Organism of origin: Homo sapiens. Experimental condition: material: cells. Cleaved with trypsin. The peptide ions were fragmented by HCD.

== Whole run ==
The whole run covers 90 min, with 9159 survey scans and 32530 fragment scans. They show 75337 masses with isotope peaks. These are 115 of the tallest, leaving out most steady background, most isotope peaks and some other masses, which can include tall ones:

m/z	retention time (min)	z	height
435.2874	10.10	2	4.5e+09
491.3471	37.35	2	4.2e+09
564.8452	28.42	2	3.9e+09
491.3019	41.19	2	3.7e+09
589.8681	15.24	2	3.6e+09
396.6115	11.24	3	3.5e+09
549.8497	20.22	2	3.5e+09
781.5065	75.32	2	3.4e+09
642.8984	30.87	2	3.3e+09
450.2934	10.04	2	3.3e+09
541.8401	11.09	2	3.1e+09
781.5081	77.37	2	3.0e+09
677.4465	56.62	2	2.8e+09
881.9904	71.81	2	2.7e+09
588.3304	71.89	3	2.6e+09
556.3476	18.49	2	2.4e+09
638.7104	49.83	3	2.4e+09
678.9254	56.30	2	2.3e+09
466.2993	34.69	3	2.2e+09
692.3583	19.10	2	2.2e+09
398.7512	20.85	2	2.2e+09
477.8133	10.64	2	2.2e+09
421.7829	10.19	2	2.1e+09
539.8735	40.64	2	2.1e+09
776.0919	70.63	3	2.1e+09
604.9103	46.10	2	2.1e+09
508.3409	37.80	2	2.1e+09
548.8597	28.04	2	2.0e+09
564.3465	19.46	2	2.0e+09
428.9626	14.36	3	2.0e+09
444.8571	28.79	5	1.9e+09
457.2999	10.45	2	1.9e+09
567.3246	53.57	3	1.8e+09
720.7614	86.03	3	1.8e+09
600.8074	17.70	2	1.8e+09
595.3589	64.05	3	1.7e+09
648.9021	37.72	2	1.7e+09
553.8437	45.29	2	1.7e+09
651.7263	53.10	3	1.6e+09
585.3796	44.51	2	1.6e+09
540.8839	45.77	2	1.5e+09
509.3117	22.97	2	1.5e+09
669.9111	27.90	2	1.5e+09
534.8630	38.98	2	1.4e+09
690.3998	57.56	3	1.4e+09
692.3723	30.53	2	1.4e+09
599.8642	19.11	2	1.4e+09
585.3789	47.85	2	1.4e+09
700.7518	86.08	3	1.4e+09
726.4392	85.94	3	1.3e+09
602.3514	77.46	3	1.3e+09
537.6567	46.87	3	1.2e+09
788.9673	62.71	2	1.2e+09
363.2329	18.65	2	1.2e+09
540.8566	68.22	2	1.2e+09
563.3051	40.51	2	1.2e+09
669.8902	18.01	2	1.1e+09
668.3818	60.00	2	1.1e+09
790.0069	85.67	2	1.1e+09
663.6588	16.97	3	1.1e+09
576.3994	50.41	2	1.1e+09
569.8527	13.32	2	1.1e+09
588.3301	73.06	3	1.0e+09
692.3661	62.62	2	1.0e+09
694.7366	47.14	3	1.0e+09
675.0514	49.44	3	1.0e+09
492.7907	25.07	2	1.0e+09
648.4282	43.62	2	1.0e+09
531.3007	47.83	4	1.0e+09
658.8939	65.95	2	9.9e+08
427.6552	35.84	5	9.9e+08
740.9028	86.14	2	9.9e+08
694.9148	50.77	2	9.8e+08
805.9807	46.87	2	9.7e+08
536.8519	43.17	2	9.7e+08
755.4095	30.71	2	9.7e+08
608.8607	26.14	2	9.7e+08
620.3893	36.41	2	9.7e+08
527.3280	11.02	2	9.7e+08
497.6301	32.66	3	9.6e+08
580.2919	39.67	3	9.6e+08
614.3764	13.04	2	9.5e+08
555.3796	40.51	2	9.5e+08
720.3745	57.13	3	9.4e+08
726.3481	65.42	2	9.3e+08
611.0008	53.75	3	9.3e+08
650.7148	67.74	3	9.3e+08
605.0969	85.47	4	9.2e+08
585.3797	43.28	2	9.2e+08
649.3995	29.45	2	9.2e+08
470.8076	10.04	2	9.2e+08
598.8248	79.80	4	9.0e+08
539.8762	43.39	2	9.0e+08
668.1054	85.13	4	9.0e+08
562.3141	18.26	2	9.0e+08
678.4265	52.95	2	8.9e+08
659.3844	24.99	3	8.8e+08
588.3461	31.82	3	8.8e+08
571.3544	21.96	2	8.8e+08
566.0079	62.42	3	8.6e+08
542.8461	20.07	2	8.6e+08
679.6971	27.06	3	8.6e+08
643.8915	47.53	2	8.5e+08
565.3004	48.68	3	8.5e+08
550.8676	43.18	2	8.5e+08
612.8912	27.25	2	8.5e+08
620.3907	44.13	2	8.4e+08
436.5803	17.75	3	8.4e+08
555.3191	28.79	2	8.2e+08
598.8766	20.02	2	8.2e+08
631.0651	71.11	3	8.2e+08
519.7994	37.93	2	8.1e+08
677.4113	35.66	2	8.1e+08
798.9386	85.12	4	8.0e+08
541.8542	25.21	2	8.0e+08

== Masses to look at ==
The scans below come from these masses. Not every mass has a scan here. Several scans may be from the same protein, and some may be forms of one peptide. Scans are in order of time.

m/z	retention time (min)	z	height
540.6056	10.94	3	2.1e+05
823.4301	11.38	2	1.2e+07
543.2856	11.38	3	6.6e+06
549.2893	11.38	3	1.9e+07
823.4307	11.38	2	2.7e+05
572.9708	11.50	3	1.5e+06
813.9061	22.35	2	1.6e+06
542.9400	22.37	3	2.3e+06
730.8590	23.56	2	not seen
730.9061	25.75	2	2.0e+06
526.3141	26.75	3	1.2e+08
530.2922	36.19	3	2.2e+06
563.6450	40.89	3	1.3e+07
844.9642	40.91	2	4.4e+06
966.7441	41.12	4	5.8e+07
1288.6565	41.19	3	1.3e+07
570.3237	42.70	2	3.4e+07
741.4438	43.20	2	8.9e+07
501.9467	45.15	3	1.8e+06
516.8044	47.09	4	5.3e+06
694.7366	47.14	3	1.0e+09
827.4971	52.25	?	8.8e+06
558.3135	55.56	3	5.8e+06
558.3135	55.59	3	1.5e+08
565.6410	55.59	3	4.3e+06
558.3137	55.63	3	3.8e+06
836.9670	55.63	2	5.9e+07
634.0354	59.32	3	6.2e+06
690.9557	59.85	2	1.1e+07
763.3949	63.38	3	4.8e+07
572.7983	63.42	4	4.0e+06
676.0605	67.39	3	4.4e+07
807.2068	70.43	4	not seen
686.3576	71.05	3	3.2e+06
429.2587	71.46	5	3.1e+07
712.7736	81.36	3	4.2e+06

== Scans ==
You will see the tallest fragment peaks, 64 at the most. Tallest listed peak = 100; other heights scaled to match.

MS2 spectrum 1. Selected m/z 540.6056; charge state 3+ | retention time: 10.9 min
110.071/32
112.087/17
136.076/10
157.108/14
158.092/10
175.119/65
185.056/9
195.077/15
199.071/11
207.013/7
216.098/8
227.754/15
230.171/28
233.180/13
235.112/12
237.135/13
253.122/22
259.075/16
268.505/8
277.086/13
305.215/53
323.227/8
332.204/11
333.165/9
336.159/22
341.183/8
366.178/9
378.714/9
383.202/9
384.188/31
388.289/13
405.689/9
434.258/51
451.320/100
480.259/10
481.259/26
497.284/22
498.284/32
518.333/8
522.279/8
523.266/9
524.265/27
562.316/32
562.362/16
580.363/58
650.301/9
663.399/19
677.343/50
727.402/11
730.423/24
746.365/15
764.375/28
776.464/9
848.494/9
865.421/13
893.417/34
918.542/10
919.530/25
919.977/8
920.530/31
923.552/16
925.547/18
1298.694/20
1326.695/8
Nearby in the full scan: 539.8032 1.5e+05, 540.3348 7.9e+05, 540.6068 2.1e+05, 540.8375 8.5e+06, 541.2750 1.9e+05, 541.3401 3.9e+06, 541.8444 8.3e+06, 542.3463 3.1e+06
Peptide call: [+304.2071]-EQDSEM[+15.9949]EK[+304.2071]
Estimated probability: 0.99
Next best: none in contention
Protein: Nuclear autoantigenic sperm protein (NASP, P49321)
Fragment ions: {"intact tag": 305.215, "b1": 434.258, "y1": 451.320, "b2": 562.316, "y2": 580.363, "y3-64": 663.399, "b3": 677.343, "y3": 727.402, "b4-18": 746.365, "b4": 764.375, "a5": 865.421, "b5": 893.417}

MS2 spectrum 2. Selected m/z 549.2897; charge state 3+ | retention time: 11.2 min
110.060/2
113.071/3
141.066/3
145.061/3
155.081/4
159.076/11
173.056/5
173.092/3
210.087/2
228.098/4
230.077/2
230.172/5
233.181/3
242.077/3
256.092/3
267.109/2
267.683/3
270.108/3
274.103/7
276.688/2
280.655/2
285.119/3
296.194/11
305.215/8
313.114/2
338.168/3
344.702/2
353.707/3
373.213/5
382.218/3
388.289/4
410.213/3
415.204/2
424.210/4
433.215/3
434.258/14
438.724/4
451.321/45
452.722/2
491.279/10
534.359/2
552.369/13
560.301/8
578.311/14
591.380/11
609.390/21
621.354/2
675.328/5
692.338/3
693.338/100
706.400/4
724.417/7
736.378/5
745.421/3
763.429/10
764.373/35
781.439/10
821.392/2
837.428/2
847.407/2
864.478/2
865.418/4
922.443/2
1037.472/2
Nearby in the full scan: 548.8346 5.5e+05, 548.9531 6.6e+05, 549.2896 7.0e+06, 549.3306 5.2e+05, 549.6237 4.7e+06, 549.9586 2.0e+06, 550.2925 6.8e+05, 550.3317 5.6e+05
Peptide call: [+304.2071]-EGSDATGDGTK[+304.2071]
Estimated probability: 0.99
Next best: none in contention
Protein: Asparagine--tRNA ligase, cytoplasmic (NARS1, O43776)
Fragment ions: {"internal-TG-18": 141.066, "internal-GS": 145.061, "internal-AT-18": 155.081, "internal-TG": 159.076, "internal-GD": 173.056, "internal-AT": 173.092, "internal-GDG": 230.077, "internal-SDA-18": 256.092, "y2-18^2": 267.683, "internal-SDA": 274.103, "y2^2": 276.688, "y3-18^2": 296.194, "intact tag": 305.215, "y4-18^2": 353.707, "y5-18^2": 382.218, "b1": 434.258, "y1": 451.321, "b2": 491.279, "y2-18": 534.359, "y2": 552.369, "b3-18": 560.301, "b3": 578.311, "y3-18": 591.380, "y3": 609.390, "b4-18": 675.328, "b4": 693.338, "y4-18": 706.400, "y4": 724.417, "a5": 736.378, "y5-18": 763.429, "b5": 764.373, "y5": 781.439, "a6": 837.428, "b6-18": 847.407, "y6-18": 864.478, "b6": 865.418, "b7": 922.443, "b8": 1037.472}

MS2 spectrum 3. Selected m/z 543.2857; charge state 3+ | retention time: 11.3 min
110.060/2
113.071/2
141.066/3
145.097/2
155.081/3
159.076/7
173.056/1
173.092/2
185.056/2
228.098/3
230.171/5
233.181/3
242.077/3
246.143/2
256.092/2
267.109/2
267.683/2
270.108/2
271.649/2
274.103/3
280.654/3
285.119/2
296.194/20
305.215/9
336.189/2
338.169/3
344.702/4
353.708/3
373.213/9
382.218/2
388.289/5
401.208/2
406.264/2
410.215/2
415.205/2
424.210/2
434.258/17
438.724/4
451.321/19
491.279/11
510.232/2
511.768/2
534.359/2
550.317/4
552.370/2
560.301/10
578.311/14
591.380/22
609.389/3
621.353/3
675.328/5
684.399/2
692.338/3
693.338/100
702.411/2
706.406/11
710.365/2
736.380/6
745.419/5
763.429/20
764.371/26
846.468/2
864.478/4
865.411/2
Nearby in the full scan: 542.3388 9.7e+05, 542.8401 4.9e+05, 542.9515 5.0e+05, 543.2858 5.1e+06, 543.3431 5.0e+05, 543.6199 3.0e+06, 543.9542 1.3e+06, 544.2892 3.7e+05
Peptide call: no peptide assigned

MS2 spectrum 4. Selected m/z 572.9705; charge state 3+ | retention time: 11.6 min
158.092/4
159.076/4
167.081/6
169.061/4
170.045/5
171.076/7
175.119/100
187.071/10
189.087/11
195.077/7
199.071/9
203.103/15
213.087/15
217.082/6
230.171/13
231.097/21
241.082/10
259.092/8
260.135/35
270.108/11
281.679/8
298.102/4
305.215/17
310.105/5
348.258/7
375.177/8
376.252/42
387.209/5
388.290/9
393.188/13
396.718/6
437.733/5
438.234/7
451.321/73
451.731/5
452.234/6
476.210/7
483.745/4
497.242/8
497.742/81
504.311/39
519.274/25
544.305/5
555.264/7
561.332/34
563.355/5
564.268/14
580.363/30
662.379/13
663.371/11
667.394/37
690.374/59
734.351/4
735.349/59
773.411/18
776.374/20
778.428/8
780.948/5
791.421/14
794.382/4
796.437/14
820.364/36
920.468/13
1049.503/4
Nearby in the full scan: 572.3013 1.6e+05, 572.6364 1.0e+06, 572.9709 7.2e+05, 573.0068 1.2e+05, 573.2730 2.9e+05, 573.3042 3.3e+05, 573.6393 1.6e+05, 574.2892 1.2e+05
Peptide call: [+304.2071]-AQGETEESEK[+304.2071] isolated at M+1
Estimated probability: 0.99
Next best: none in contention
Protein: Mediator of RNA polymerase II transcription subunit 1 (MED1, Q15648)
Fragment ions: {"y2-18^2": 281.679, "intact tag": 305.215, "a1": 348.258, "b1": 376.252, "y1": 451.321, "b2": 504.311, "b3-17": 544.305, "b3": 561.332, "y2": 580.363, "a4": 662.379, "y3": 667.394, "b4": 690.374, "b5-18": 773.411, "y4-18": 778.428, "b5": 791.421, "y4": 796.437, "b6": 920.468, "b7": 1049.503}

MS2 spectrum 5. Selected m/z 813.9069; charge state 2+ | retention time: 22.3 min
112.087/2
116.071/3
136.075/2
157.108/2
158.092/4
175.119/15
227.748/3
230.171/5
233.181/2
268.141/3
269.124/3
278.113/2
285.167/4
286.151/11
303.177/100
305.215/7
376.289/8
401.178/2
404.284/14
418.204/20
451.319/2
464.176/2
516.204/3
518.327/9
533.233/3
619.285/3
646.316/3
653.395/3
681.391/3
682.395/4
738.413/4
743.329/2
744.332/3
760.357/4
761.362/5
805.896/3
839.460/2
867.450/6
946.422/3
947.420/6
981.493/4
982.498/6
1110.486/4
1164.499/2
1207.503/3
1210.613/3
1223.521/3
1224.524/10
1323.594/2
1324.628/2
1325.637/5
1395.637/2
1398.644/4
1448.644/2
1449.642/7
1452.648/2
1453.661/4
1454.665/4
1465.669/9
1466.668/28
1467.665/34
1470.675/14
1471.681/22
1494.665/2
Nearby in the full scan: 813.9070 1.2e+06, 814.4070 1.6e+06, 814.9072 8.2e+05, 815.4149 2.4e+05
Peptide call: [+304.2071]-VNYGENIDDQR
Estimated probability: 0.99
Next best: none in contention
Protein: Beta-galactosidase-1-like protein 2 (GLB1L2, Q8IW92)
Fragment ions: {"imm. R-17": 112.087, "imm. Y": 136.075, "y1-18": 157.108, "y1-17": 158.092, "y1": 175.119, "internal-NY": 278.113, "y2-18": 285.167, "y2-17": 286.151, "y2": 303.177, "intact tag": 305.215, "a1": 376.289, "y3-17": 401.178, "b1": 404.284, "y3": 418.204, "internal-NYGE": 464.176, "y4-17": 516.204, "b2": 518.327, "y4": 533.233, "y5": 646.316, "a3": 653.395, "b3": 681.391, "b4": 738.413, "y6-17": 743.329, "y6": 760.357, "a5": 839.460, "b5": 867.450, "y8": 946.422, "b6": 981.493, "y10": 1223.521, "b9": 1324.628}

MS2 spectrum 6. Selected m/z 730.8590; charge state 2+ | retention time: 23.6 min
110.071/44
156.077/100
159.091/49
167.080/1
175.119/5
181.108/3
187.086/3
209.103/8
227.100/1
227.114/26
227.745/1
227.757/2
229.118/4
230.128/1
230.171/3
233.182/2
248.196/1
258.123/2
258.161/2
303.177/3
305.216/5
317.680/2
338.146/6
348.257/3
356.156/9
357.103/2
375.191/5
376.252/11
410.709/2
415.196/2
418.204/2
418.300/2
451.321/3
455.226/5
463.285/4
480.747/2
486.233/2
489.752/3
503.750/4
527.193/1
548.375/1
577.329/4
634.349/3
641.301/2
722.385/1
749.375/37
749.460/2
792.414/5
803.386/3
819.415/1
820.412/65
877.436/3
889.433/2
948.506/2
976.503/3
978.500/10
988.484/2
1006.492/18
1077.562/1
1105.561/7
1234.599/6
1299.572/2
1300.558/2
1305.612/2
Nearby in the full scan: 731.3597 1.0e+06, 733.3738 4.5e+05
Peptide call: [+304.2071]-ASNGDAWVEAH
Estimated probability: 0.99
Next best: none in contention
Protein: Stress-70 protein, mitochondrial (HSPA9, P38646)
Fragment ions: {"imm. H": 110.071, "y1": 156.077, "imm. W": 159.091, "y2-18": 209.103, "y2": 227.114, "internal-VE": 229.118, "internal-AW-28": 230.128, "internal-AW": 258.123, "intact tag": 305.216, "y3-18": 338.146, "a1": 348.257, "y3": 356.156, "b1": 376.252, "internal-WVE": 415.196, "y4": 455.226, "b2": 463.285, "internal-AWVE": 486.233, "b3": 577.329, "b4": 634.349, "y5": 641.301, "b5": 749.375, "a6": 792.414, "b6-17": 803.386, "b6": 820.412, "a7": 978.500, "b7-18": 988.484, "b7": 1006.492, "a8": 1077.562, "b8": 1105.561, "b9": 1234.599}

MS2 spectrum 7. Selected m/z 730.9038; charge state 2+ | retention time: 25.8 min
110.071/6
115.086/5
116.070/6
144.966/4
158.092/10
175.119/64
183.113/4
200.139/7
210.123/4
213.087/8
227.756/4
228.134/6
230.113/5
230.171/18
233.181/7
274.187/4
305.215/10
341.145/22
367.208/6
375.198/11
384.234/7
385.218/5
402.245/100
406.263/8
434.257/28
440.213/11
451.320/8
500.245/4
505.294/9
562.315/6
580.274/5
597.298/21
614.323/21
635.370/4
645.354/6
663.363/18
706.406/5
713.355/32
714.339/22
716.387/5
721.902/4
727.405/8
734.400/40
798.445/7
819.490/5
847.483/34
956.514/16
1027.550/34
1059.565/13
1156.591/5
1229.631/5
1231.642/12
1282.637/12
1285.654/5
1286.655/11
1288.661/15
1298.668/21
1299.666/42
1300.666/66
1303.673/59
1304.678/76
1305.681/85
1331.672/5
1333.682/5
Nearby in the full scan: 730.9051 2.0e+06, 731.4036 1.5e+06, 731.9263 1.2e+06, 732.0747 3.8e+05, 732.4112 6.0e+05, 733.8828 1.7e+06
Peptide call: [+304.2071]-EAGTALPDQVR
Estimated probability: 0.99
Next best: none in contention
Protein: Isoform 2 of Suppressor of IKBKE 1 (SIKE1, Q9BRV8-2)
Fragment ions: {"y1-17": 158.092, "y1": 175.119, "internal-QV-28": 200.139, "internal-PD": 213.087, "internal-QV": 228.134, "internal-AGT": 230.113, "y2": 274.187, "intact tag": 305.215, "internal-PDQ": 341.145, "y3-18": 384.234, "y3-17": 385.218, "y3": 402.245, "a1": 406.263, "b1": 434.257, "internal-PDQV": 440.213, "y4-17": 500.245, "b2": 505.294, "b3": 562.315, "y5-17": 597.298, "y5": 614.323, "a4": 635.370, "b4-18": 645.354, "b4": 663.363, "a5": 706.406, "b5-18": 716.387, "parent-18^2": 721.902, "y6": 727.405, "b5": 734.400, "y7": 798.445, "a6": 819.490, "b6": 847.483, "y9": 956.514, "y10": 1027.550, "b8": 1059.565}

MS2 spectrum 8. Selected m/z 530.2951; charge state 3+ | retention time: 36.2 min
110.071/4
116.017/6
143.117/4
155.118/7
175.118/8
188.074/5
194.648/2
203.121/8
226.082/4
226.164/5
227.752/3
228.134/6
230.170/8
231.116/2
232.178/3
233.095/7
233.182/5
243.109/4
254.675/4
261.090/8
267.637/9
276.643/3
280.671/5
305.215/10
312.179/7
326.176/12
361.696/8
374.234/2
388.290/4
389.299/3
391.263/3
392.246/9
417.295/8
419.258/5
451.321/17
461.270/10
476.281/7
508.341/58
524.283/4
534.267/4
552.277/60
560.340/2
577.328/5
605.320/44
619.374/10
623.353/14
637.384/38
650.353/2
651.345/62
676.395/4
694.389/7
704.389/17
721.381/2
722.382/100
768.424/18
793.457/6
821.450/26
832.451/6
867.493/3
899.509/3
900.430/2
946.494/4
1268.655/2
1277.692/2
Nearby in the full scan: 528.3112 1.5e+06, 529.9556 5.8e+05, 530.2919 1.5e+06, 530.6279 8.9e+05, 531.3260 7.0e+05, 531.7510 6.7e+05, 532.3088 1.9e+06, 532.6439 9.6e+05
Peptide call: [+304.2071]-SC[+57.0215]VAVMEGK[+304.2071]
Estimated probability: 0.99
Next best: none in contention
Protein: Stress-70 protein, mitochondrial (HSPA9, P38646)
Fragment ions: {"internal-VM-28": 203.121, "y1^2": 226.164, "internal-VM": 231.116, "internal-ME-28": 233.095, "y2^2": 254.675, "internal-ME": 261.090, "intact tag": 305.215, "b1": 392.246, "y1": 451.321, "y2": 508.341, "b2-18": 534.267, "b2": 552.277, "y3-18": 619.374, "a3": 623.353, "y3": 637.384, "b3": 651.345, "a4": 694.389, "b4": 722.382, "y4": 768.424, "a5": 793.457, "b5": 821.450, "y5": 867.493}

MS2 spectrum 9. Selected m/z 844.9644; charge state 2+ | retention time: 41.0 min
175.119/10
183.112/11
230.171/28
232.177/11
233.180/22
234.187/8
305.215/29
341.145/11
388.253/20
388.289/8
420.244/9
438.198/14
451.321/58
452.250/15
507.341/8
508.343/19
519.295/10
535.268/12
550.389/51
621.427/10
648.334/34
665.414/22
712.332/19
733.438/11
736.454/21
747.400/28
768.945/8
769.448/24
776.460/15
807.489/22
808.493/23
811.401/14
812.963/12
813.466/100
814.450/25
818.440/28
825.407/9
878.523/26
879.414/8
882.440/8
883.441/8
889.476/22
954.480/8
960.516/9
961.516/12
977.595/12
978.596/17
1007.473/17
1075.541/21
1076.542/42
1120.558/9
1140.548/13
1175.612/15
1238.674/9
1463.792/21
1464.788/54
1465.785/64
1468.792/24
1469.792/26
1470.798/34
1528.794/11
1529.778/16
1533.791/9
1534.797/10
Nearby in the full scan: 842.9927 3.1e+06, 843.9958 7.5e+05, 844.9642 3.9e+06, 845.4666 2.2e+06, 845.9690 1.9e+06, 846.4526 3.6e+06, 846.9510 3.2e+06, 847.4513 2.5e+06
Peptide call: [+304.2071]-M[+15.9949]MEVAAADVK[+304.2071]
Estimated probability: 0.98
Next best: none in contention
Protein: Cytosolic non-specific dipeptidase (CNDP2, Q96KP4)
Fragment ions: {"intact tag": 305.215, "y1": 451.321, "b1": 452.250, "b2-64": 519.295, "y2": 550.389, "b3-64": 648.334, "y3": 665.414, "b3": 712.332, "y4": 736.454, "b4-64": 747.400, "y5": 807.489, "b4": 811.401, "parent-64^2": 812.963, "b5-64": 818.440, "y6": 878.523, "b5": 882.440, "b5 M+1": 883.441, "b6-64": 889.476, "b7-64": 960.516, "y7": 977.595, "b8-64": 1075.541}

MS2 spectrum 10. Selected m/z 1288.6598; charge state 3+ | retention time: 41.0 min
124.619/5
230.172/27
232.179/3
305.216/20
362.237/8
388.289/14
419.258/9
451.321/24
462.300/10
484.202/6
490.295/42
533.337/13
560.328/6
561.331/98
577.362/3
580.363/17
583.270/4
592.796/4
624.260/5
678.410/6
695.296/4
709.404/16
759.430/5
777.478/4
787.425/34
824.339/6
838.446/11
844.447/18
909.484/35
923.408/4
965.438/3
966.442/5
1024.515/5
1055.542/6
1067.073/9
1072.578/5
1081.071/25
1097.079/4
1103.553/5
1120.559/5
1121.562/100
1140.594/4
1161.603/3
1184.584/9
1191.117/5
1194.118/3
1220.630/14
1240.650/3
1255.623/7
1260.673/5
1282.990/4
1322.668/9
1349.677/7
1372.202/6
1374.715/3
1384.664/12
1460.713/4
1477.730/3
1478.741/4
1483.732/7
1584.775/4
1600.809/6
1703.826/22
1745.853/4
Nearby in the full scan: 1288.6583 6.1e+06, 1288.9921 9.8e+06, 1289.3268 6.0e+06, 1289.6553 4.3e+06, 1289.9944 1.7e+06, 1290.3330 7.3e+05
Peptide call: [+304.2071]-GGAAPEGPNEAEVTSGK[+304.2071]PEQEVPDAEEEK[+304.2071]
Estimated probability: 0.99
Next best: none in contention
Protein: Nuclear autoantigenic sperm protein (NASP, P49321)
Fragment ions: {"intact tag": 305.216, "b1": 362.237, "b2": 419.258, "y1": 451.321, "a3": 462.300, "internal-PEQE": 484.202, "b3": 490.295, "a4": 533.337, "b4": 561.331, "internal-SGK[+304.2071]": 577.362, "y2": 580.363, "internal-PEQEV": 583.270, "internal-PEGPNE": 624.260, "internal-TSGK[+304.2071]": 678.410, "y3": 709.404, "a6": 759.430, "b6": 787.425, "y4": 838.446, "b7": 844.447, "y5": 909.484, "y6": 1024.515, "b9": 1055.542, "b17^2": 1081.071, "y14^2": 1097.079, "y7-18": 1103.553, "y7": 1121.562, "y15^2": 1140.594, "b10": 1184.584, "y16^2": 1191.117, "b19^2": 1194.118, "y8": 1220.630, "y17^2": 1240.650, "b11": 1255.623, "parent-17^3": 1282.990, "b21^2": 1322.668, "y9": 1349.677, "b22^2": 1372.202, "b12": 1384.664, "y10-17": 1460.713, "y10": 1477.730, "y10 M+1": 1478.741, "b13": 1483.732, "b14": 1584.775, "y12": 1703.826}

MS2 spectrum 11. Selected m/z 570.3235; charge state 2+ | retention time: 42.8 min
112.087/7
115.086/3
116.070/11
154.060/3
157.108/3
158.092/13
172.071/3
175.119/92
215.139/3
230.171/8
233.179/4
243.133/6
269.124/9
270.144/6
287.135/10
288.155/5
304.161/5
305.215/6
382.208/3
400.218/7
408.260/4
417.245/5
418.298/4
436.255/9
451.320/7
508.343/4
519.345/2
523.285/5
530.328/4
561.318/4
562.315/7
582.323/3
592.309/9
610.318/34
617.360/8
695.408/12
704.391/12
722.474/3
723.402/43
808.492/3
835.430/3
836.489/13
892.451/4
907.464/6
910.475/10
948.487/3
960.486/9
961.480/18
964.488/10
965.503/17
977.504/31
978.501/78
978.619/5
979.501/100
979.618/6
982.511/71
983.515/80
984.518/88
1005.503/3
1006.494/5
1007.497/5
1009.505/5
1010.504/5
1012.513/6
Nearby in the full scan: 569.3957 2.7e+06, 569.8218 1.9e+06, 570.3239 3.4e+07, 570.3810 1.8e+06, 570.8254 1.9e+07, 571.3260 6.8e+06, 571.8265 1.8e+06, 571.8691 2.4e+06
Peptide call: [+304.2071]-MSSLLER
Estimated probability: 0.99
Next best: none in contention
Protein: Mediator of RNA polymerase II transcription subunit 1 (MED1, Q15648)
Fragment ions: {"imm. R-17": 112.087, "y1-18": 157.108, "y1-17": 158.092, "y1": 175.119, "internal-SSL-18": 270.144, "y2-17": 287.135, "internal-SSL": 288.155, "y2": 304.161, "intact tag": 305.215, "y3-17": 400.218, "a1": 408.260, "y3": 417.245, "b1": 436.255, "b2": 523.285, "y4": 530.328, "parent-18^2": 561.318, "a3": 582.323, "b3-18": 592.309, "b3": 610.318, "y5": 617.360, "a4": 695.408, "y6": 704.391, "b4": 723.402, "a5": 808.492, "b5": 836.489}

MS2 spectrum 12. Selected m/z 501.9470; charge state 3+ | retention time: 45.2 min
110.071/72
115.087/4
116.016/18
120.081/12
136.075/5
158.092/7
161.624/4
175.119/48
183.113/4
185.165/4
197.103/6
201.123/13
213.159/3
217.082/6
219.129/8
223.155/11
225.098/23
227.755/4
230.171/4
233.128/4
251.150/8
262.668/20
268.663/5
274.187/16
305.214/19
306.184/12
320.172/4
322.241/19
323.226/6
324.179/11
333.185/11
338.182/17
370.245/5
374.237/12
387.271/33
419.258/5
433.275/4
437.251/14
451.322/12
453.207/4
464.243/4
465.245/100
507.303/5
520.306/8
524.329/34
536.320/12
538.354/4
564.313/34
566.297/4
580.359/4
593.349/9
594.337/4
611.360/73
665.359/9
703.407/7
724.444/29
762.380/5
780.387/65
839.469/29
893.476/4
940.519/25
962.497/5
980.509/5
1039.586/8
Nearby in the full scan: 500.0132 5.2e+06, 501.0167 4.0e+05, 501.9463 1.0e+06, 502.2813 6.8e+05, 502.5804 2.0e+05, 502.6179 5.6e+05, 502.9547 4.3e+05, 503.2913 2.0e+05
Peptide call: [+304.2071]-C[+57.0215]VTDISHLVR
Estimated probability: 0.99
Next best: none in contention
Protein: Nuclear autoantigenic sperm protein (NASP, P49321)
Fragment ions: {"imm. H": 110.071, "y1-17": 158.092, "y1": 175.119, "internal-VT-18": 183.113, "internal-LV-28": 185.165, "internal-SH-28": 197.103, "internal-VT": 201.123, "internal-LV": 213.159, "internal-TD": 217.082, "internal-HL-28": 223.155, "internal-SH": 225.098, "internal-HL": 251.150, "y4^2": 262.668, "y2": 274.187, "intact tag": 305.214, "y5^2": 306.184, "internal-ISH-18": 320.172, "internal-ISH": 338.182, "y3-17": 370.245, "y3": 387.271, "a1": 437.251, "internal-DISH": 453.207, "b1": 465.245, "y4-17": 507.303, "y4": 524.329, "a2": 536.320, "b2": 564.313, "y5-18": 593.349, "y5-17": 594.337, "y5": 611.360, "b3": 665.359, "y6": 724.444, "b4-18": 762.380, "b4": 780.387, "y7": 839.469, "b5": 893.476, "y8": 940.519, "b6-18": 962.497, "b6": 980.509, "y9": 1039.586}

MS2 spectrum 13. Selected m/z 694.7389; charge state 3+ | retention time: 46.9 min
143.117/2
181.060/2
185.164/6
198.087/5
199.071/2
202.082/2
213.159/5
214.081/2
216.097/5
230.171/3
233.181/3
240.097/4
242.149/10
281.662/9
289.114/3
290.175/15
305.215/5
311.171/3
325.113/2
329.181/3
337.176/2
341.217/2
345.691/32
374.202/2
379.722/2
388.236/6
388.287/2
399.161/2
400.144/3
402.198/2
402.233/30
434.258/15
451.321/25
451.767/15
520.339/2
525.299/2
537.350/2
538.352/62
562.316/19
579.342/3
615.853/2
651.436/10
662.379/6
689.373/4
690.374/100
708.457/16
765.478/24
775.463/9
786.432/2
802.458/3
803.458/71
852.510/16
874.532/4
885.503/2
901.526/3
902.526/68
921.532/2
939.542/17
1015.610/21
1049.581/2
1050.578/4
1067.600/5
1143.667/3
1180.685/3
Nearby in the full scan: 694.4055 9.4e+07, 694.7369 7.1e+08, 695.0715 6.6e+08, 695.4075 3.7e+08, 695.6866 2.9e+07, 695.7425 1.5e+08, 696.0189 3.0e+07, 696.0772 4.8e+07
Peptide call: [+304.2071]-EQQIVIQSSGGLSK[+304.2071]
Estimated probability: 0.99
Next best: none in contention
Protein: Stress-70 protein, mitochondrial (HSPA9, P38646)
Fragment ions: {"internal-IV-28": 185.164, "internal-QS-18": 198.087, "internal-SGG": 202.082, "internal-IV": 213.159, "internal-QS": 216.097, "internal-QI": 242.149, "internal-SSGG": 289.114, "intact tag": 305.215, "internal-IQS-18": 311.171, "internal-IQS": 329.181, "internal-QIV": 341.217, "b1": 434.258, "y1": 451.321, "y2-18": 520.339, "y8-18^2": 525.299, "y2": 538.352, "b2": 562.316, "y3": 651.436, "a3": 662.379, "b3": 690.374, "y4": 708.457, "y5": 765.478, "a4": 775.463, "b4-17": 786.432, "b4": 803.458, "y6": 852.510, "a5": 874.532, "b5-17": 885.503, "b5": 902.526, "y7-18": 921.532, "y7": 939.542, "b6": 1015.610, "y8-18": 1049.581, "y8-17": 1050.578, "y8": 1067.600, "b7": 1143.667, "y9": 1180.685}

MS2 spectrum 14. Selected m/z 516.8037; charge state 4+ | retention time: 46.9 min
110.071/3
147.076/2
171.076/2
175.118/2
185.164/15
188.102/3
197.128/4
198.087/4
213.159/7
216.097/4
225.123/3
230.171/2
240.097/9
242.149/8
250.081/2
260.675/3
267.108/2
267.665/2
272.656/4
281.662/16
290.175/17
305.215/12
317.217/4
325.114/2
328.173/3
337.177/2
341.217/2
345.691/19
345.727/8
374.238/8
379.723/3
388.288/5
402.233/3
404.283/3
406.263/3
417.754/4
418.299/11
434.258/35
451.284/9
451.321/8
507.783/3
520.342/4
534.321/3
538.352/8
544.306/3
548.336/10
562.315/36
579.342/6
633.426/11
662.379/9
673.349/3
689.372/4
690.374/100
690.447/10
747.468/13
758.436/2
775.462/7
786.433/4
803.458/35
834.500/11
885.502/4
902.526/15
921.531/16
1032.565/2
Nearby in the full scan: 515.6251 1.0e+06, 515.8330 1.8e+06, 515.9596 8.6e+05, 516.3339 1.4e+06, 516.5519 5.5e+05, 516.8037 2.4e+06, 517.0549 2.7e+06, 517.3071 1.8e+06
Compared with scan 13, this peptide measures about 18.01 Da lighter. Recurring here: that scan's b1, b2, b3, b4, b5 and y1. Moved by the same mass: that scan's y2 to 520.342, y3 to 633.426, y4 to 690.447, y5 to 747.468, y6 to 834.500.
Peptide call: [+304.2071]-EQQIVIQSSGGLS[-18.0106]K[+304.2071]
Estimated probability: 0.80
Next best: none in contention
Protein: Stress-70 protein, mitochondrial (HSPA9, P38646), if the peptide is right
Fragment ions: {"internal-IV-28": 185.164, "internal-QS-28": 188.102, "internal-QS-18": 198.087, "internal-IV": 213.159, "internal-QS": 216.097, "internal-QI": 242.149, "y2^2": 260.675, "intact tag": 305.215, "y3^2": 317.217, "internal-QIV": 341.217, "y4^2": 345.727, "y5^2": 374.238, "a1": 406.263, "y6^2": 417.754, "b1": 434.258, "y1": 451.321, "y2": 520.342, "a2": 534.321, "b2-18": 544.306, "b2": 562.315, "y3": 633.426, "a3": 662.379, "b3-17": 673.349, "b3": 690.374, "y4": 690.447, "y5": 747.468, "a4": 775.462, "b4-17": 786.433, "b4": 803.458, "y6": 834.500, "b5-17": 885.502, "b5": 902.526, "y7": 921.531, "y8-17": 1032.565}

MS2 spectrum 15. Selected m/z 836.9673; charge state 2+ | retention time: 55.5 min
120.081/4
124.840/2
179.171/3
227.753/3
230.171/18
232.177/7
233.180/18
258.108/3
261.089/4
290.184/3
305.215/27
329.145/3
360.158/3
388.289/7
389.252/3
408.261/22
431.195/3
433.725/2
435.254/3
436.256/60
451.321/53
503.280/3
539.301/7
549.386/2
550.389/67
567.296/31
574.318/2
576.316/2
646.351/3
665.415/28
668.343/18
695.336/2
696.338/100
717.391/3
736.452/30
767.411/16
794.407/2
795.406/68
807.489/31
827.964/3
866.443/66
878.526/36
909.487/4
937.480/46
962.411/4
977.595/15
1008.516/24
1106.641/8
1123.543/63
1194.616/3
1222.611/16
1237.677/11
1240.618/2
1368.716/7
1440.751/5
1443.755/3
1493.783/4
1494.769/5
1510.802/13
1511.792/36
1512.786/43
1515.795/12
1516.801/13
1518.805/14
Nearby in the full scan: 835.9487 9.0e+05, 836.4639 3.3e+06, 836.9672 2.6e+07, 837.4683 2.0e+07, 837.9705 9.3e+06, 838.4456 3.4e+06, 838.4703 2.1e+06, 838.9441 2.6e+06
Compared with scan 9, the neutral mass is about 15.99 Da lighter. Shared peaks include that scan's y1, y2, y3, y4, y5, y6 and y7. Shifted by that mass: that scan's b1 to 436.256, b3 to 696.338, b4 to 795.406, b5 to 866.443.
Peptide call: [+304.2071]-MMEVAAADVK[+304.2071]
Estimated probability: 0.99
Next best: none in contention
Protein: Cytosolic non-specific dipeptidase (CNDP2, Q96KP4)
Fragment ions: {"internal-AAD": 258.108, "internal-ME": 261.089, "intact tag": 305.215, "internal-AAAD": 329.145, "internal-MEV": 360.158, "a1": 408.261, "internal-MEVA": 431.195, "b1": 436.256, "y1": 451.321, "a2": 539.301, "y2": 550.389, "b2": 567.296, "y3": 665.415, "a3": 668.343, "b3": 696.338, "y4": 736.452, "a4": 767.411, "b4": 795.406, "y5": 807.489, "parent-18^2": 827.964, "b5": 866.443, "y6": 878.526, "a6": 909.487, "b6": 937.480, "y7": 977.595, "b7": 1008.516, "y8": 1106.641, "b8": 1123.543, "a9": 1194.616, "b9": 1222.611, "y9": 1237.677}

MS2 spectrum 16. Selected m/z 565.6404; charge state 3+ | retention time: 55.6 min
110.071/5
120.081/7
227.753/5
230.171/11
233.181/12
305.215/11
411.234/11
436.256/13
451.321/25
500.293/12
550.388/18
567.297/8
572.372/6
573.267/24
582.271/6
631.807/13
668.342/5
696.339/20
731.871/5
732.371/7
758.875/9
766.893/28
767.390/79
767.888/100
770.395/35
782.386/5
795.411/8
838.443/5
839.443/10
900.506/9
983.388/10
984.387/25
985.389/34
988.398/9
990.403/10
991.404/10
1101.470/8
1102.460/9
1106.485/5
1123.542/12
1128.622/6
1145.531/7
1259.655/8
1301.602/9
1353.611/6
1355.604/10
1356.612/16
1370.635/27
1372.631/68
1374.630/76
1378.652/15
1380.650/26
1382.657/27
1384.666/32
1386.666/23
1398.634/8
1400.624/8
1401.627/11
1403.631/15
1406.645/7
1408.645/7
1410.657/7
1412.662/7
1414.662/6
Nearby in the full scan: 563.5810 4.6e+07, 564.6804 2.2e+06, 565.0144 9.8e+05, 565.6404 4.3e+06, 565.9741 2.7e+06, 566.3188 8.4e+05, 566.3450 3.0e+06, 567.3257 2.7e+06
Peptide call: [+304.2071]-MMEVAAADVK[+304.2071] + a sodium ion in place of a proton (+21.982 Da) (site open)
Estimated probability: 0.40
Next best: none in contention
Protein: Cytosolic non-specific dipeptidase (CNDP2, Q96KP4), if the peptide is right
Fragment ions: {"intact tag": 305.215, "b1": 436.256, "y1": 451.321, "y7^2": 500.293, "y2": 550.388, "b2": 567.297, "a3": 668.342, "b3": 696.339, "b4": 795.411, "y6": 900.506, "y8": 1128.622, "b8": 1145.531, "y9": 1259.655}

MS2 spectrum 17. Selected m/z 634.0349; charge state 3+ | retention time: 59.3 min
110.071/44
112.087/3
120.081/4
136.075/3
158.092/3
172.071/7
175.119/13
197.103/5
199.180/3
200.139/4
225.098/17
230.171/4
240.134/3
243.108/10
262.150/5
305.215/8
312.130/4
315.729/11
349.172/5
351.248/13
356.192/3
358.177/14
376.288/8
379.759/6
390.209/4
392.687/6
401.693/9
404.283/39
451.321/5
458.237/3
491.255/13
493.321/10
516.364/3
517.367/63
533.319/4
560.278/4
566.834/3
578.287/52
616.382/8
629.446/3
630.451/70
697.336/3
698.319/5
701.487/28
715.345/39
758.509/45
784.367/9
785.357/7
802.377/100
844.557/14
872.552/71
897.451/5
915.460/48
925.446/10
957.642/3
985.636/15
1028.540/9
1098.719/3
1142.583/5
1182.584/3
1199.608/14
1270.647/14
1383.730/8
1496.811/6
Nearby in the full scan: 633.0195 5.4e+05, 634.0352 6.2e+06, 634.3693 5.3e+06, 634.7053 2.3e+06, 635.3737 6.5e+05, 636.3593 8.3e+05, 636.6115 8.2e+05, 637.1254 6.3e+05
Peptide call: [+304.2071]-VILAGNLLSHSTQSR
Estimated probability: 0.99
Next best: none in contention
Protein: DNA polymerase delta subunit 2 (POLD2, P49005)
Fragment ions: {"imm. H": 110.071, "imm. R-17": 112.087, "y1-17": 158.092, "internal-GN": 172.071, "y1": 175.119, "internal-SH-28": 197.103, "internal-SH": 225.098, "internal-AGN": 243.108, "y2": 262.150, "intact tag": 305.215, "internal-SHS": 312.130, "y6-18^2": 349.172, "internal-LAGN": 356.192, "y6^2": 358.177, "a1": 376.288, "y3": 390.209, "y7-18^2": 392.687, "y7^2": 401.693, "b1": 404.283, "y8^2": 458.237, "y4": 491.255, "b2": 517.367, "y5-18": 560.278, "y5": 578.287, "b3": 630.451, "y6-18": 697.336, "y6-17": 698.319, "b4": 701.487, "y6": 715.345, "b5": 758.509, "y7-18": 784.367, "y7-17": 785.357, "y7": 802.377, "a6": 844.557, "b6": 872.552, "y8-18": 897.451, "y8": 915.460, "a7": 957.642, "b7": 985.636, "y9": 1028.540, "b8": 1098.719, "y10": 1142.583, "y11-17": 1182.584, "y11": 1199.608, "y12": 1270.647, "y13": 1383.730, "y14": 1496.811}

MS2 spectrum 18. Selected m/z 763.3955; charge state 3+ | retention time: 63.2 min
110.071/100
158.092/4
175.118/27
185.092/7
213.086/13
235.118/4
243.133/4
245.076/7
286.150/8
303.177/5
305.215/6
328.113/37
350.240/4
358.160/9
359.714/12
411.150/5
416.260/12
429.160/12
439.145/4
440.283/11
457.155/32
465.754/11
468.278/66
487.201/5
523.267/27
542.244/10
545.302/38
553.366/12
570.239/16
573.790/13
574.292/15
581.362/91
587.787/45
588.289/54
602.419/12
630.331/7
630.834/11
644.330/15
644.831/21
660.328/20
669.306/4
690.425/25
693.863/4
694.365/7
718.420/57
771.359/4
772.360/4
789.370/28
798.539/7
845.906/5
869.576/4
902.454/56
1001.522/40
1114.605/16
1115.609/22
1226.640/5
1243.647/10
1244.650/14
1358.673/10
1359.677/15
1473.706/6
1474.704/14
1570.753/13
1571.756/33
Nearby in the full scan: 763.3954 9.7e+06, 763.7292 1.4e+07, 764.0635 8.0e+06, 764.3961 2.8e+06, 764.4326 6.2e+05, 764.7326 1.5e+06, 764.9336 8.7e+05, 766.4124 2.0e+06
Peptide call: [+304.2071]-YIHPDDELVLEDELQR
Estimated probability: 0.99
Next best: none in contention
Protein: DNA polymerase delta subunit 2 (POLD2, P49005)
Fragment ions: {"imm. H": 110.071, "y1-17": 158.092, "y1": 175.118, "internal-PD-28": 185.092, "internal-PD": 213.086, "internal-HP": 235.118, "internal-EL": 243.133, "internal-DE": 245.076, "y2-17": 286.150, "y2": 303.177, "intact tag": 305.215, "internal-PDD": 328.113, "internal-DEL": 358.160, "b3^2": 359.714, "y3": 416.260, "a1": 440.283, "internal-PDDE": 457.155, "b5^2": 465.754, "b1": 468.278, "internal-LEDE": 487.201, "b6^2": 523.267, "y4": 545.302, "a2": 553.366, "internal-PDDEL": 570.239, "b2": 581.362, "b7^2": 587.787, "b7^2 M+1": 588.289, "b8^2": 644.330, "b8^2 M+1": 644.831, "y5": 660.328, "internal-PDDELV": 669.306, "a3": 690.425, "b9^2": 693.863, "b3": 718.420, "y6-18": 771.359, "y6": 789.370, "y14-17^2": 845.906, "y7": 902.454, "y8": 1001.522, "y9": 1114.605, "y9 M+1": 1115.609, "y10": 1243.647, "y10 M+1": 1244.650, "y11": 1358.673, "y11 M+1": 1359.677, "y12": 1473.706, "y13": 1570.753}

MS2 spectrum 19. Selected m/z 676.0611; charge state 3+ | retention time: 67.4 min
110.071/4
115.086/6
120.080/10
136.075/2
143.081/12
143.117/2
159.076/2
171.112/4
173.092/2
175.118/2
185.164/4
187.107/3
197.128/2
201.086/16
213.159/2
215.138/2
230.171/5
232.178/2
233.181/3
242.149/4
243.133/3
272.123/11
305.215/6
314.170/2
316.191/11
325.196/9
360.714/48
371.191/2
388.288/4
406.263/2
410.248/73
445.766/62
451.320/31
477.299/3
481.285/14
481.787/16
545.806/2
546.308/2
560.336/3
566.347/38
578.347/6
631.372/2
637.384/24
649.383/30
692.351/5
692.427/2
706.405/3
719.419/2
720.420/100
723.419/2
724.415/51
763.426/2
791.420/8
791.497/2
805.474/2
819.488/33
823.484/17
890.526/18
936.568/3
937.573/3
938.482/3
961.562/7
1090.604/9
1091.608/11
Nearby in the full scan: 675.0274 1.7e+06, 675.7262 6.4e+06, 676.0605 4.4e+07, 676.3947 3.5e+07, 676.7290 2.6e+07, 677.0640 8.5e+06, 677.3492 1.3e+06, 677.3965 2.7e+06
Peptide call: [+304.2071]-TATAAVAAELVSADK[+304.2071]
Estimated probability: 0.99
Next best: none in contention
Protein: Nuclear autoantigenic sperm protein (NASP, P49321)
Fragment ions: {"internal-AA-28": 115.086, "internal-AA": 143.081, "internal-AV-28": 143.117, "internal-SA": 159.076, "internal-AV": 171.112, "internal-AT": 173.092, "internal-LV-28": 185.164, "internal-VS": 187.107, "internal-AE": 201.086, "internal-LV": 213.159, "internal-EL-28": 215.138, "internal-AAV": 242.149, "internal-EL": 243.133, "internal-AAE": 272.123, "intact tag": 305.215, "internal-AEL": 314.170, "internal-VAAE": 371.191, "b1": 406.263, "y1": 451.320, "b2": 477.299, "b3-18": 560.336, "y2": 566.347, "b3": 578.347, "b4-18": 631.372, "y3": 637.384, "b4": 649.383, "a5": 692.427, "y4-18": 706.405, "b5": 720.420, "y4": 724.415, "a6": 791.497, "y5-18": 805.474, "b6": 819.488, "y5": 823.484, "b7": 890.526, "y6": 936.568, "y6 M+1": 937.573, "b8": 961.562, "b9": 1090.604, "b9 M+1": 1091.608}

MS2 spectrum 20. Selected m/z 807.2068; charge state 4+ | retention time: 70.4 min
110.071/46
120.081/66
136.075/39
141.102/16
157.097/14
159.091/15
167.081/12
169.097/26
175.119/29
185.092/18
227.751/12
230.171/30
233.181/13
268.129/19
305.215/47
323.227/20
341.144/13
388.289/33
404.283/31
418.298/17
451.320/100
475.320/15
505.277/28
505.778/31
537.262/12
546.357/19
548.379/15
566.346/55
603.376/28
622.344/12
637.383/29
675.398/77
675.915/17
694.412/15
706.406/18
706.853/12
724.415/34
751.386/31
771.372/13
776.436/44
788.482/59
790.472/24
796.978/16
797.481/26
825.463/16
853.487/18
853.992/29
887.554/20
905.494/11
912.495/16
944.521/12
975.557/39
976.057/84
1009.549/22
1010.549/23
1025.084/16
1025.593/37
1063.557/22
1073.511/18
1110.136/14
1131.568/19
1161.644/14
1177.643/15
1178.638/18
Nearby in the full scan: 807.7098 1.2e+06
Peptide call: [+304.2071]-VAAELVSADK[+304.2071]IEDVPAPSTSADK[+304.2071]
Estimated probability: 0.99
Next best: none in contention
Protein: Nuclear autoantigenic sperm protein (NASP, P49321)
Fragment ions: {"intact tag": 305.215, "b1": 404.283, "y1": 451.320, "b2": 475.320, "y7^2": 505.277, "y7^2 M+1": 505.778, "b3": 546.357, "y2": 566.346, "y3": 637.383, "b4": 675.398, "y4-18": 706.406, "y4": 724.415, "b5": 788.482, "b10^2": 796.978, "b10^2 M+1": 797.481, "y5": 825.463, "b6": 887.554, "y6": 912.495, "b13^2": 975.557, "b13^2 M+1": 976.057, "y7": 1009.549, "y7 M+1": 1010.549, "b14^2": 1025.084, "b14^2 M+1": 1025.593, "y8-17": 1063.557, "y9": 1177.643, "y9 M+1": 1178.638}

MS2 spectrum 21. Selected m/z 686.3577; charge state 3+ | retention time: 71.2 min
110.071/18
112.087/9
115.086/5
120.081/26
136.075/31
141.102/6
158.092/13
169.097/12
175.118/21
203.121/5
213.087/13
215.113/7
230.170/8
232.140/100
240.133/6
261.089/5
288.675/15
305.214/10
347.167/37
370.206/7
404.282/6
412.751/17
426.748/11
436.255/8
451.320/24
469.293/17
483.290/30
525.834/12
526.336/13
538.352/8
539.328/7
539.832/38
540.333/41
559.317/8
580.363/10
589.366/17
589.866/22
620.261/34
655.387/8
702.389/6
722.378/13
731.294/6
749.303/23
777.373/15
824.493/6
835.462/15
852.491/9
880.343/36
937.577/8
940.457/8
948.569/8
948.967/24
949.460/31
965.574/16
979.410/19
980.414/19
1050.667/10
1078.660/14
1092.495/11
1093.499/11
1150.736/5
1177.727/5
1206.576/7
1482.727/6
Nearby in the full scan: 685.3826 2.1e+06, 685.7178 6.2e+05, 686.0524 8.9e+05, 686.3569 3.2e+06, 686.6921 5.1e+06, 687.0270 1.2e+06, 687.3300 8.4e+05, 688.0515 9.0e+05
Peptide call: [+304.2071]-RDYLLLVMEGTDDGR
Estimated probability: 0.99
Next best: none in contention
Protein: Adipocyte plasma membrane-associated protein (APMAP, Q9HDC9)
Fragment ions: {"imm. R-17": 112.087, "imm. Y": 136.075, "y1-17": 158.092, "y1": 175.118, "y2-17": 215.113, "y2": 232.140, "internal-ME": 261.089, "b2^2": 288.675, "intact tag": 305.214, "y3": 347.167, "b3^2": 370.206, "b4^2": 426.748, "b5^2": 483.290, "b6^2": 539.832, "b6^2 M+1": 540.333, "b2-17": 559.317, "b7-18^2": 580.363, "b7^2": 589.366, "b7^2 M+1": 589.866, "y6": 620.261, "b3-17": 722.378, "y7-18": 731.294, "y7": 749.303, "a4": 824.493, "b4-17": 835.462, "b4": 852.491, "y8": 880.343, "a5": 937.577, "b5": 965.574, "y9": 979.410, "y9 M+1": 980.414, "a6": 1050.667, "b6": 1078.660, "y10": 1092.495, "y10 M+1": 1093.499, "b7": 1177.727}

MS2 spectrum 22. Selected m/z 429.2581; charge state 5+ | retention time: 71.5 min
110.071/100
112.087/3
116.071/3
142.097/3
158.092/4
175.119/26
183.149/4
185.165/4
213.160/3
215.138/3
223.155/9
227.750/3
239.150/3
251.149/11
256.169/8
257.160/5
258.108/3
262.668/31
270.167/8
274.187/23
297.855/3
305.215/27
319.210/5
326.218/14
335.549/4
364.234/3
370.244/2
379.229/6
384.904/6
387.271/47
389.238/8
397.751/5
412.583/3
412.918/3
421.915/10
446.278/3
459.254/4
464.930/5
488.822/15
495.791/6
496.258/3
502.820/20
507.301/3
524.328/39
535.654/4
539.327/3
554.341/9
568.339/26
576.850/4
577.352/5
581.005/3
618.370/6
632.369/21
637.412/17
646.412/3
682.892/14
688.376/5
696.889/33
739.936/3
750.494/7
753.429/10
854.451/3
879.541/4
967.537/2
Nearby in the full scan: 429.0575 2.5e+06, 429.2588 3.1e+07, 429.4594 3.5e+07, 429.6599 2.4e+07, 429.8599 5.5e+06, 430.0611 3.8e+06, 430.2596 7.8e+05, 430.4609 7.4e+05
Peptide call: [+304.2071]-PHVRPIMQELLHIVR
Estimated probability: 0.99
Next best: none in contention
Protein: Importin-8 (IPO8, O15397)
Fragment ions: {"imm. H": 110.071, "imm. R-17": 112.087, "y1-17": 158.092, "y1": 175.119, "internal-IV-28": 185.165, "internal-IV": 213.160, "internal-LH-28": 223.155, "internal-LH": 251.149, "y2-17": 257.160, "internal-QE": 258.108, "y4^2": 262.668, "b2^2": 270.167, "y2": 274.187, "b5^3": 297.855, "intact tag": 305.215, "y5^2": 319.210, "b6^3": 335.549, "internal-LLH": 364.234, "y3-17": 370.244, "b7^3": 379.229, "y3": 387.271, "b4-17^2": 389.238, "b4^2": 397.751, "b8^3": 421.915, "b5^2": 446.278, "b9^3": 464.930, "y8-17^2": 495.791, "b6^2": 502.820, "y4-17": 507.301, "y4": 524.328, "b2": 539.327, "b7^2": 568.339, "y14^3": 581.005, "b8^2": 632.369, "y5": 637.412, "b9-17^2": 688.376, "b9^2": 696.889, "y6": 750.494, "b10^2": 753.429, "y7": 879.541}

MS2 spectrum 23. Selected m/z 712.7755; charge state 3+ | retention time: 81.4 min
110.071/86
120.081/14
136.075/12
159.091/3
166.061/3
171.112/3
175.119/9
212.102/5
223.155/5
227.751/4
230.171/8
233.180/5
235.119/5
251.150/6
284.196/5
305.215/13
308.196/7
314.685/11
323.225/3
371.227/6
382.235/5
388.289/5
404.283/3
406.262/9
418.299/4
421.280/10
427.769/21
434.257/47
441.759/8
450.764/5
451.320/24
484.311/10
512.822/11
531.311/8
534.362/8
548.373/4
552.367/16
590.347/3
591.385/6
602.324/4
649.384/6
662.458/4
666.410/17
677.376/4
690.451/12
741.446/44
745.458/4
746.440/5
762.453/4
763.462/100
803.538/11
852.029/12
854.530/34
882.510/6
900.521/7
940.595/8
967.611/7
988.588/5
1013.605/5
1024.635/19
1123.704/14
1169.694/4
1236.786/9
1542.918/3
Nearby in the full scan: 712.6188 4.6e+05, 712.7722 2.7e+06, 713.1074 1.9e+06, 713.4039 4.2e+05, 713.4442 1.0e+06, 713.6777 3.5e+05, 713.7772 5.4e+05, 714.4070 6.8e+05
Peptide call: [+304.2071]-EPPLLLGVLHPNTK[+304.2071]
Estimated probability: 0.99
Next best: none in contention
Protein: Adipocyte plasma membrane-associated protein (APMAP, Q9HDC9)
Fragment ions: {"imm. H": 110.071, "internal-LG": 171.112, "internal-PN": 212.102, "internal-LH-28": 223.155, "internal-HP": 235.119, "internal-LH": 251.150, "internal-LLG": 284.196, "intact tag": 305.215, "internal-PPL": 308.196, "y4^2": 382.235, "a1": 406.262, "internal-PPLL": 421.280, "b1": 434.257, "y5-18^2": 441.759, "y5^2": 450.764, "y1": 451.320, "b2": 531.311, "y2-18": 534.362, "y2": 552.367, "internal-PPLLLG": 591.385, "y3-17": 649.384, "y3": 666.410, "b4": 741.446, "y4-18": 745.458, "y4-17": 746.440, "y4": 763.462, "y13^2": 852.029, "b5": 854.530, "y5-18": 882.510, "y5": 900.521, "b6": 967.611, "y6": 1013.605, "b7": 1024.635, "b8": 1123.704, "y8": 1169.694, "b9": 1236.786}

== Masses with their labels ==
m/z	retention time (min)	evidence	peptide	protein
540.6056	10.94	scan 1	[+304.2071]-EQDSEM[+15.9949]EK[+304.2071]	NASP
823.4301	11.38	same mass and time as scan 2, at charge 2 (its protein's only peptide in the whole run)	[+304.2071]-EGSDATGDGTK[+304.2071]	NARS1 (rests on one peptide)
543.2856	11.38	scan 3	unknown	-
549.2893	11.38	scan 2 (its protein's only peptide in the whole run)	[+304.2071]-EGSDATGDGTK[+304.2071]	NARS1 (rests on one peptide)
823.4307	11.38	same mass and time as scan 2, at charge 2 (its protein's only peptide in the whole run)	[+304.2071]-EGSDATGDGTK[+304.2071]	NARS1 (rests on one peptide)
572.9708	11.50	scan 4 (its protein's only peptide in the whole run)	[+304.2071]-AQGETEESEK[+304.2071] isolated at M+1	MED1 (rests on one peptide)
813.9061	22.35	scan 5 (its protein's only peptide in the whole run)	[+304.2071]-VNYGENIDDQR	GLB1L2 (rests on one peptide)
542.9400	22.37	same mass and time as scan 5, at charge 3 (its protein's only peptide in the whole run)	[+304.2071]-VNYGENIDDQR	GLB1L2 (rests on one peptide)
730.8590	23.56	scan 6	[+304.2071]-ASNGDAWVEAH	HSPA9
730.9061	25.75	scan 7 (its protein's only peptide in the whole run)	[+304.2071]-EAGTALPDQVR	SIKE1 (rests on one peptide)
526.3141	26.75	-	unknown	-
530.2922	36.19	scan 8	[+304.2071]-SC[+57.0215]VAVMEGK[+304.2071]	HSPA9
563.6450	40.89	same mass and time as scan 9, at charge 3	[+304.2071]-M[+15.9949]MEVAAADVK[+304.2071]	CNDP2
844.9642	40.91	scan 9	[+304.2071]-M[+15.9949]MEVAAADVK[+304.2071]	CNDP2
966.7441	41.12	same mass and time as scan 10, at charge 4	[+304.2071]-GGAAPEGPNEAEVTSGK[+304.2071]PEQEVPDAEEEK[+304.2071]	NASP
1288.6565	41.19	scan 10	[+304.2071]-GGAAPEGPNEAEVTSGK[+304.2071]PEQEVPDAEEEK[+304.2071]	NASP
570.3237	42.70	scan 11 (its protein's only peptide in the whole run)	[+304.2071]-MSSLLER	MED1 (rests on one peptide)
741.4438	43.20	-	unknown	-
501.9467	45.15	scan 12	[+304.2071]-C[+57.0215]VTDISHLVR	NASP
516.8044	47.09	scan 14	[+304.2071]-EQQIVIQSSGGLS[-18.0106]K[+304.2071] (uncertain)	HSPA9, if the peptide is right
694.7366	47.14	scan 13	[+304.2071]-EQQIVIQSSGGLSK[+304.2071]	HSPA9
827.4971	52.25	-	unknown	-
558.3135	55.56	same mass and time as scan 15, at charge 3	[+304.2071]-MMEVAAADVK[+304.2071]	CNDP2
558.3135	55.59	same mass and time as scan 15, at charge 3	[+304.2071]-MMEVAAADVK[+304.2071]	CNDP2
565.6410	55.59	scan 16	[+304.2071]-MMEVAAADVK[+304.2071] plus a sodium ion in place of a proton (+21.982 Da), site not determined (only a guess)	CNDP2, if the peptide is right
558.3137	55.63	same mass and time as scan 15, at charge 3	[+304.2071]-MMEVAAADVK[+304.2071]	CNDP2
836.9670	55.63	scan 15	[+304.2071]-MMEVAAADVK[+304.2071]	CNDP2
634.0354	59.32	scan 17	[+304.2071]-VILAGNLLSHSTQSR	POLD2
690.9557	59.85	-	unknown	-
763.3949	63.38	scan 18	[+304.2071]-YIHPDDELVLEDELQR	POLD2
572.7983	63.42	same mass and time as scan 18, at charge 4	[+304.2071]-YIHPDDELVLEDELQR	POLD2
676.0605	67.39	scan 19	[+304.2071]-TATAAVAAELVSADK[+304.2071]	NASP
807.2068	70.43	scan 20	[+304.2071]-VAAELVSADK[+304.2071]IEDVPAPSTSADK[+304.2071]	NASP
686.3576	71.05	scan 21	[+304.2071]-RDYLLLVMEGTDDGR	APMAP
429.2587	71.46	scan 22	[+304.2071]-PHVRPIMQELLHIVR	IPO8
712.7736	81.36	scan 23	[+304.2071]-EPPLLLGVLHPNTK[+304.2071]	APMAP

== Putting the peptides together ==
- Scans 1, 10, 12, 19 and 20: 5 peptides of Nuclear autoantigenic sperm protein (NASP, P49321). These scans cover residues 6-33, 173-180, 215-243 and 708-717 of its 788 residues.
- Scans 4 and 11: 2 peptides of Mediator of RNA polymerase II transcription subunit 1 (MED1, Q15648). These scans cover residues 3-12 and 16-22 of its 1581 residues.
- Scans 6, 8 and 13: 3 peptides of Stress-70 protein, mitochondrial (HSPA9, P38646). These scans cover residues 65-73, 147-157 and 542-555 of its 679 residues. Scan 14 may belong here too.
- Scans 17 and 18: 2 peptides of DNA polymerase delta subunit 2 (POLD2, P49005). These scans cover residues 126-141 and 241-255 of its 469 residues.
- Scans 21 and 23: 2 peptides of Adipocyte plasma membrane-associated protein (APMAP, Q9HDC9). These scans cover residues 74-87 and 224-238 of its 416 residues.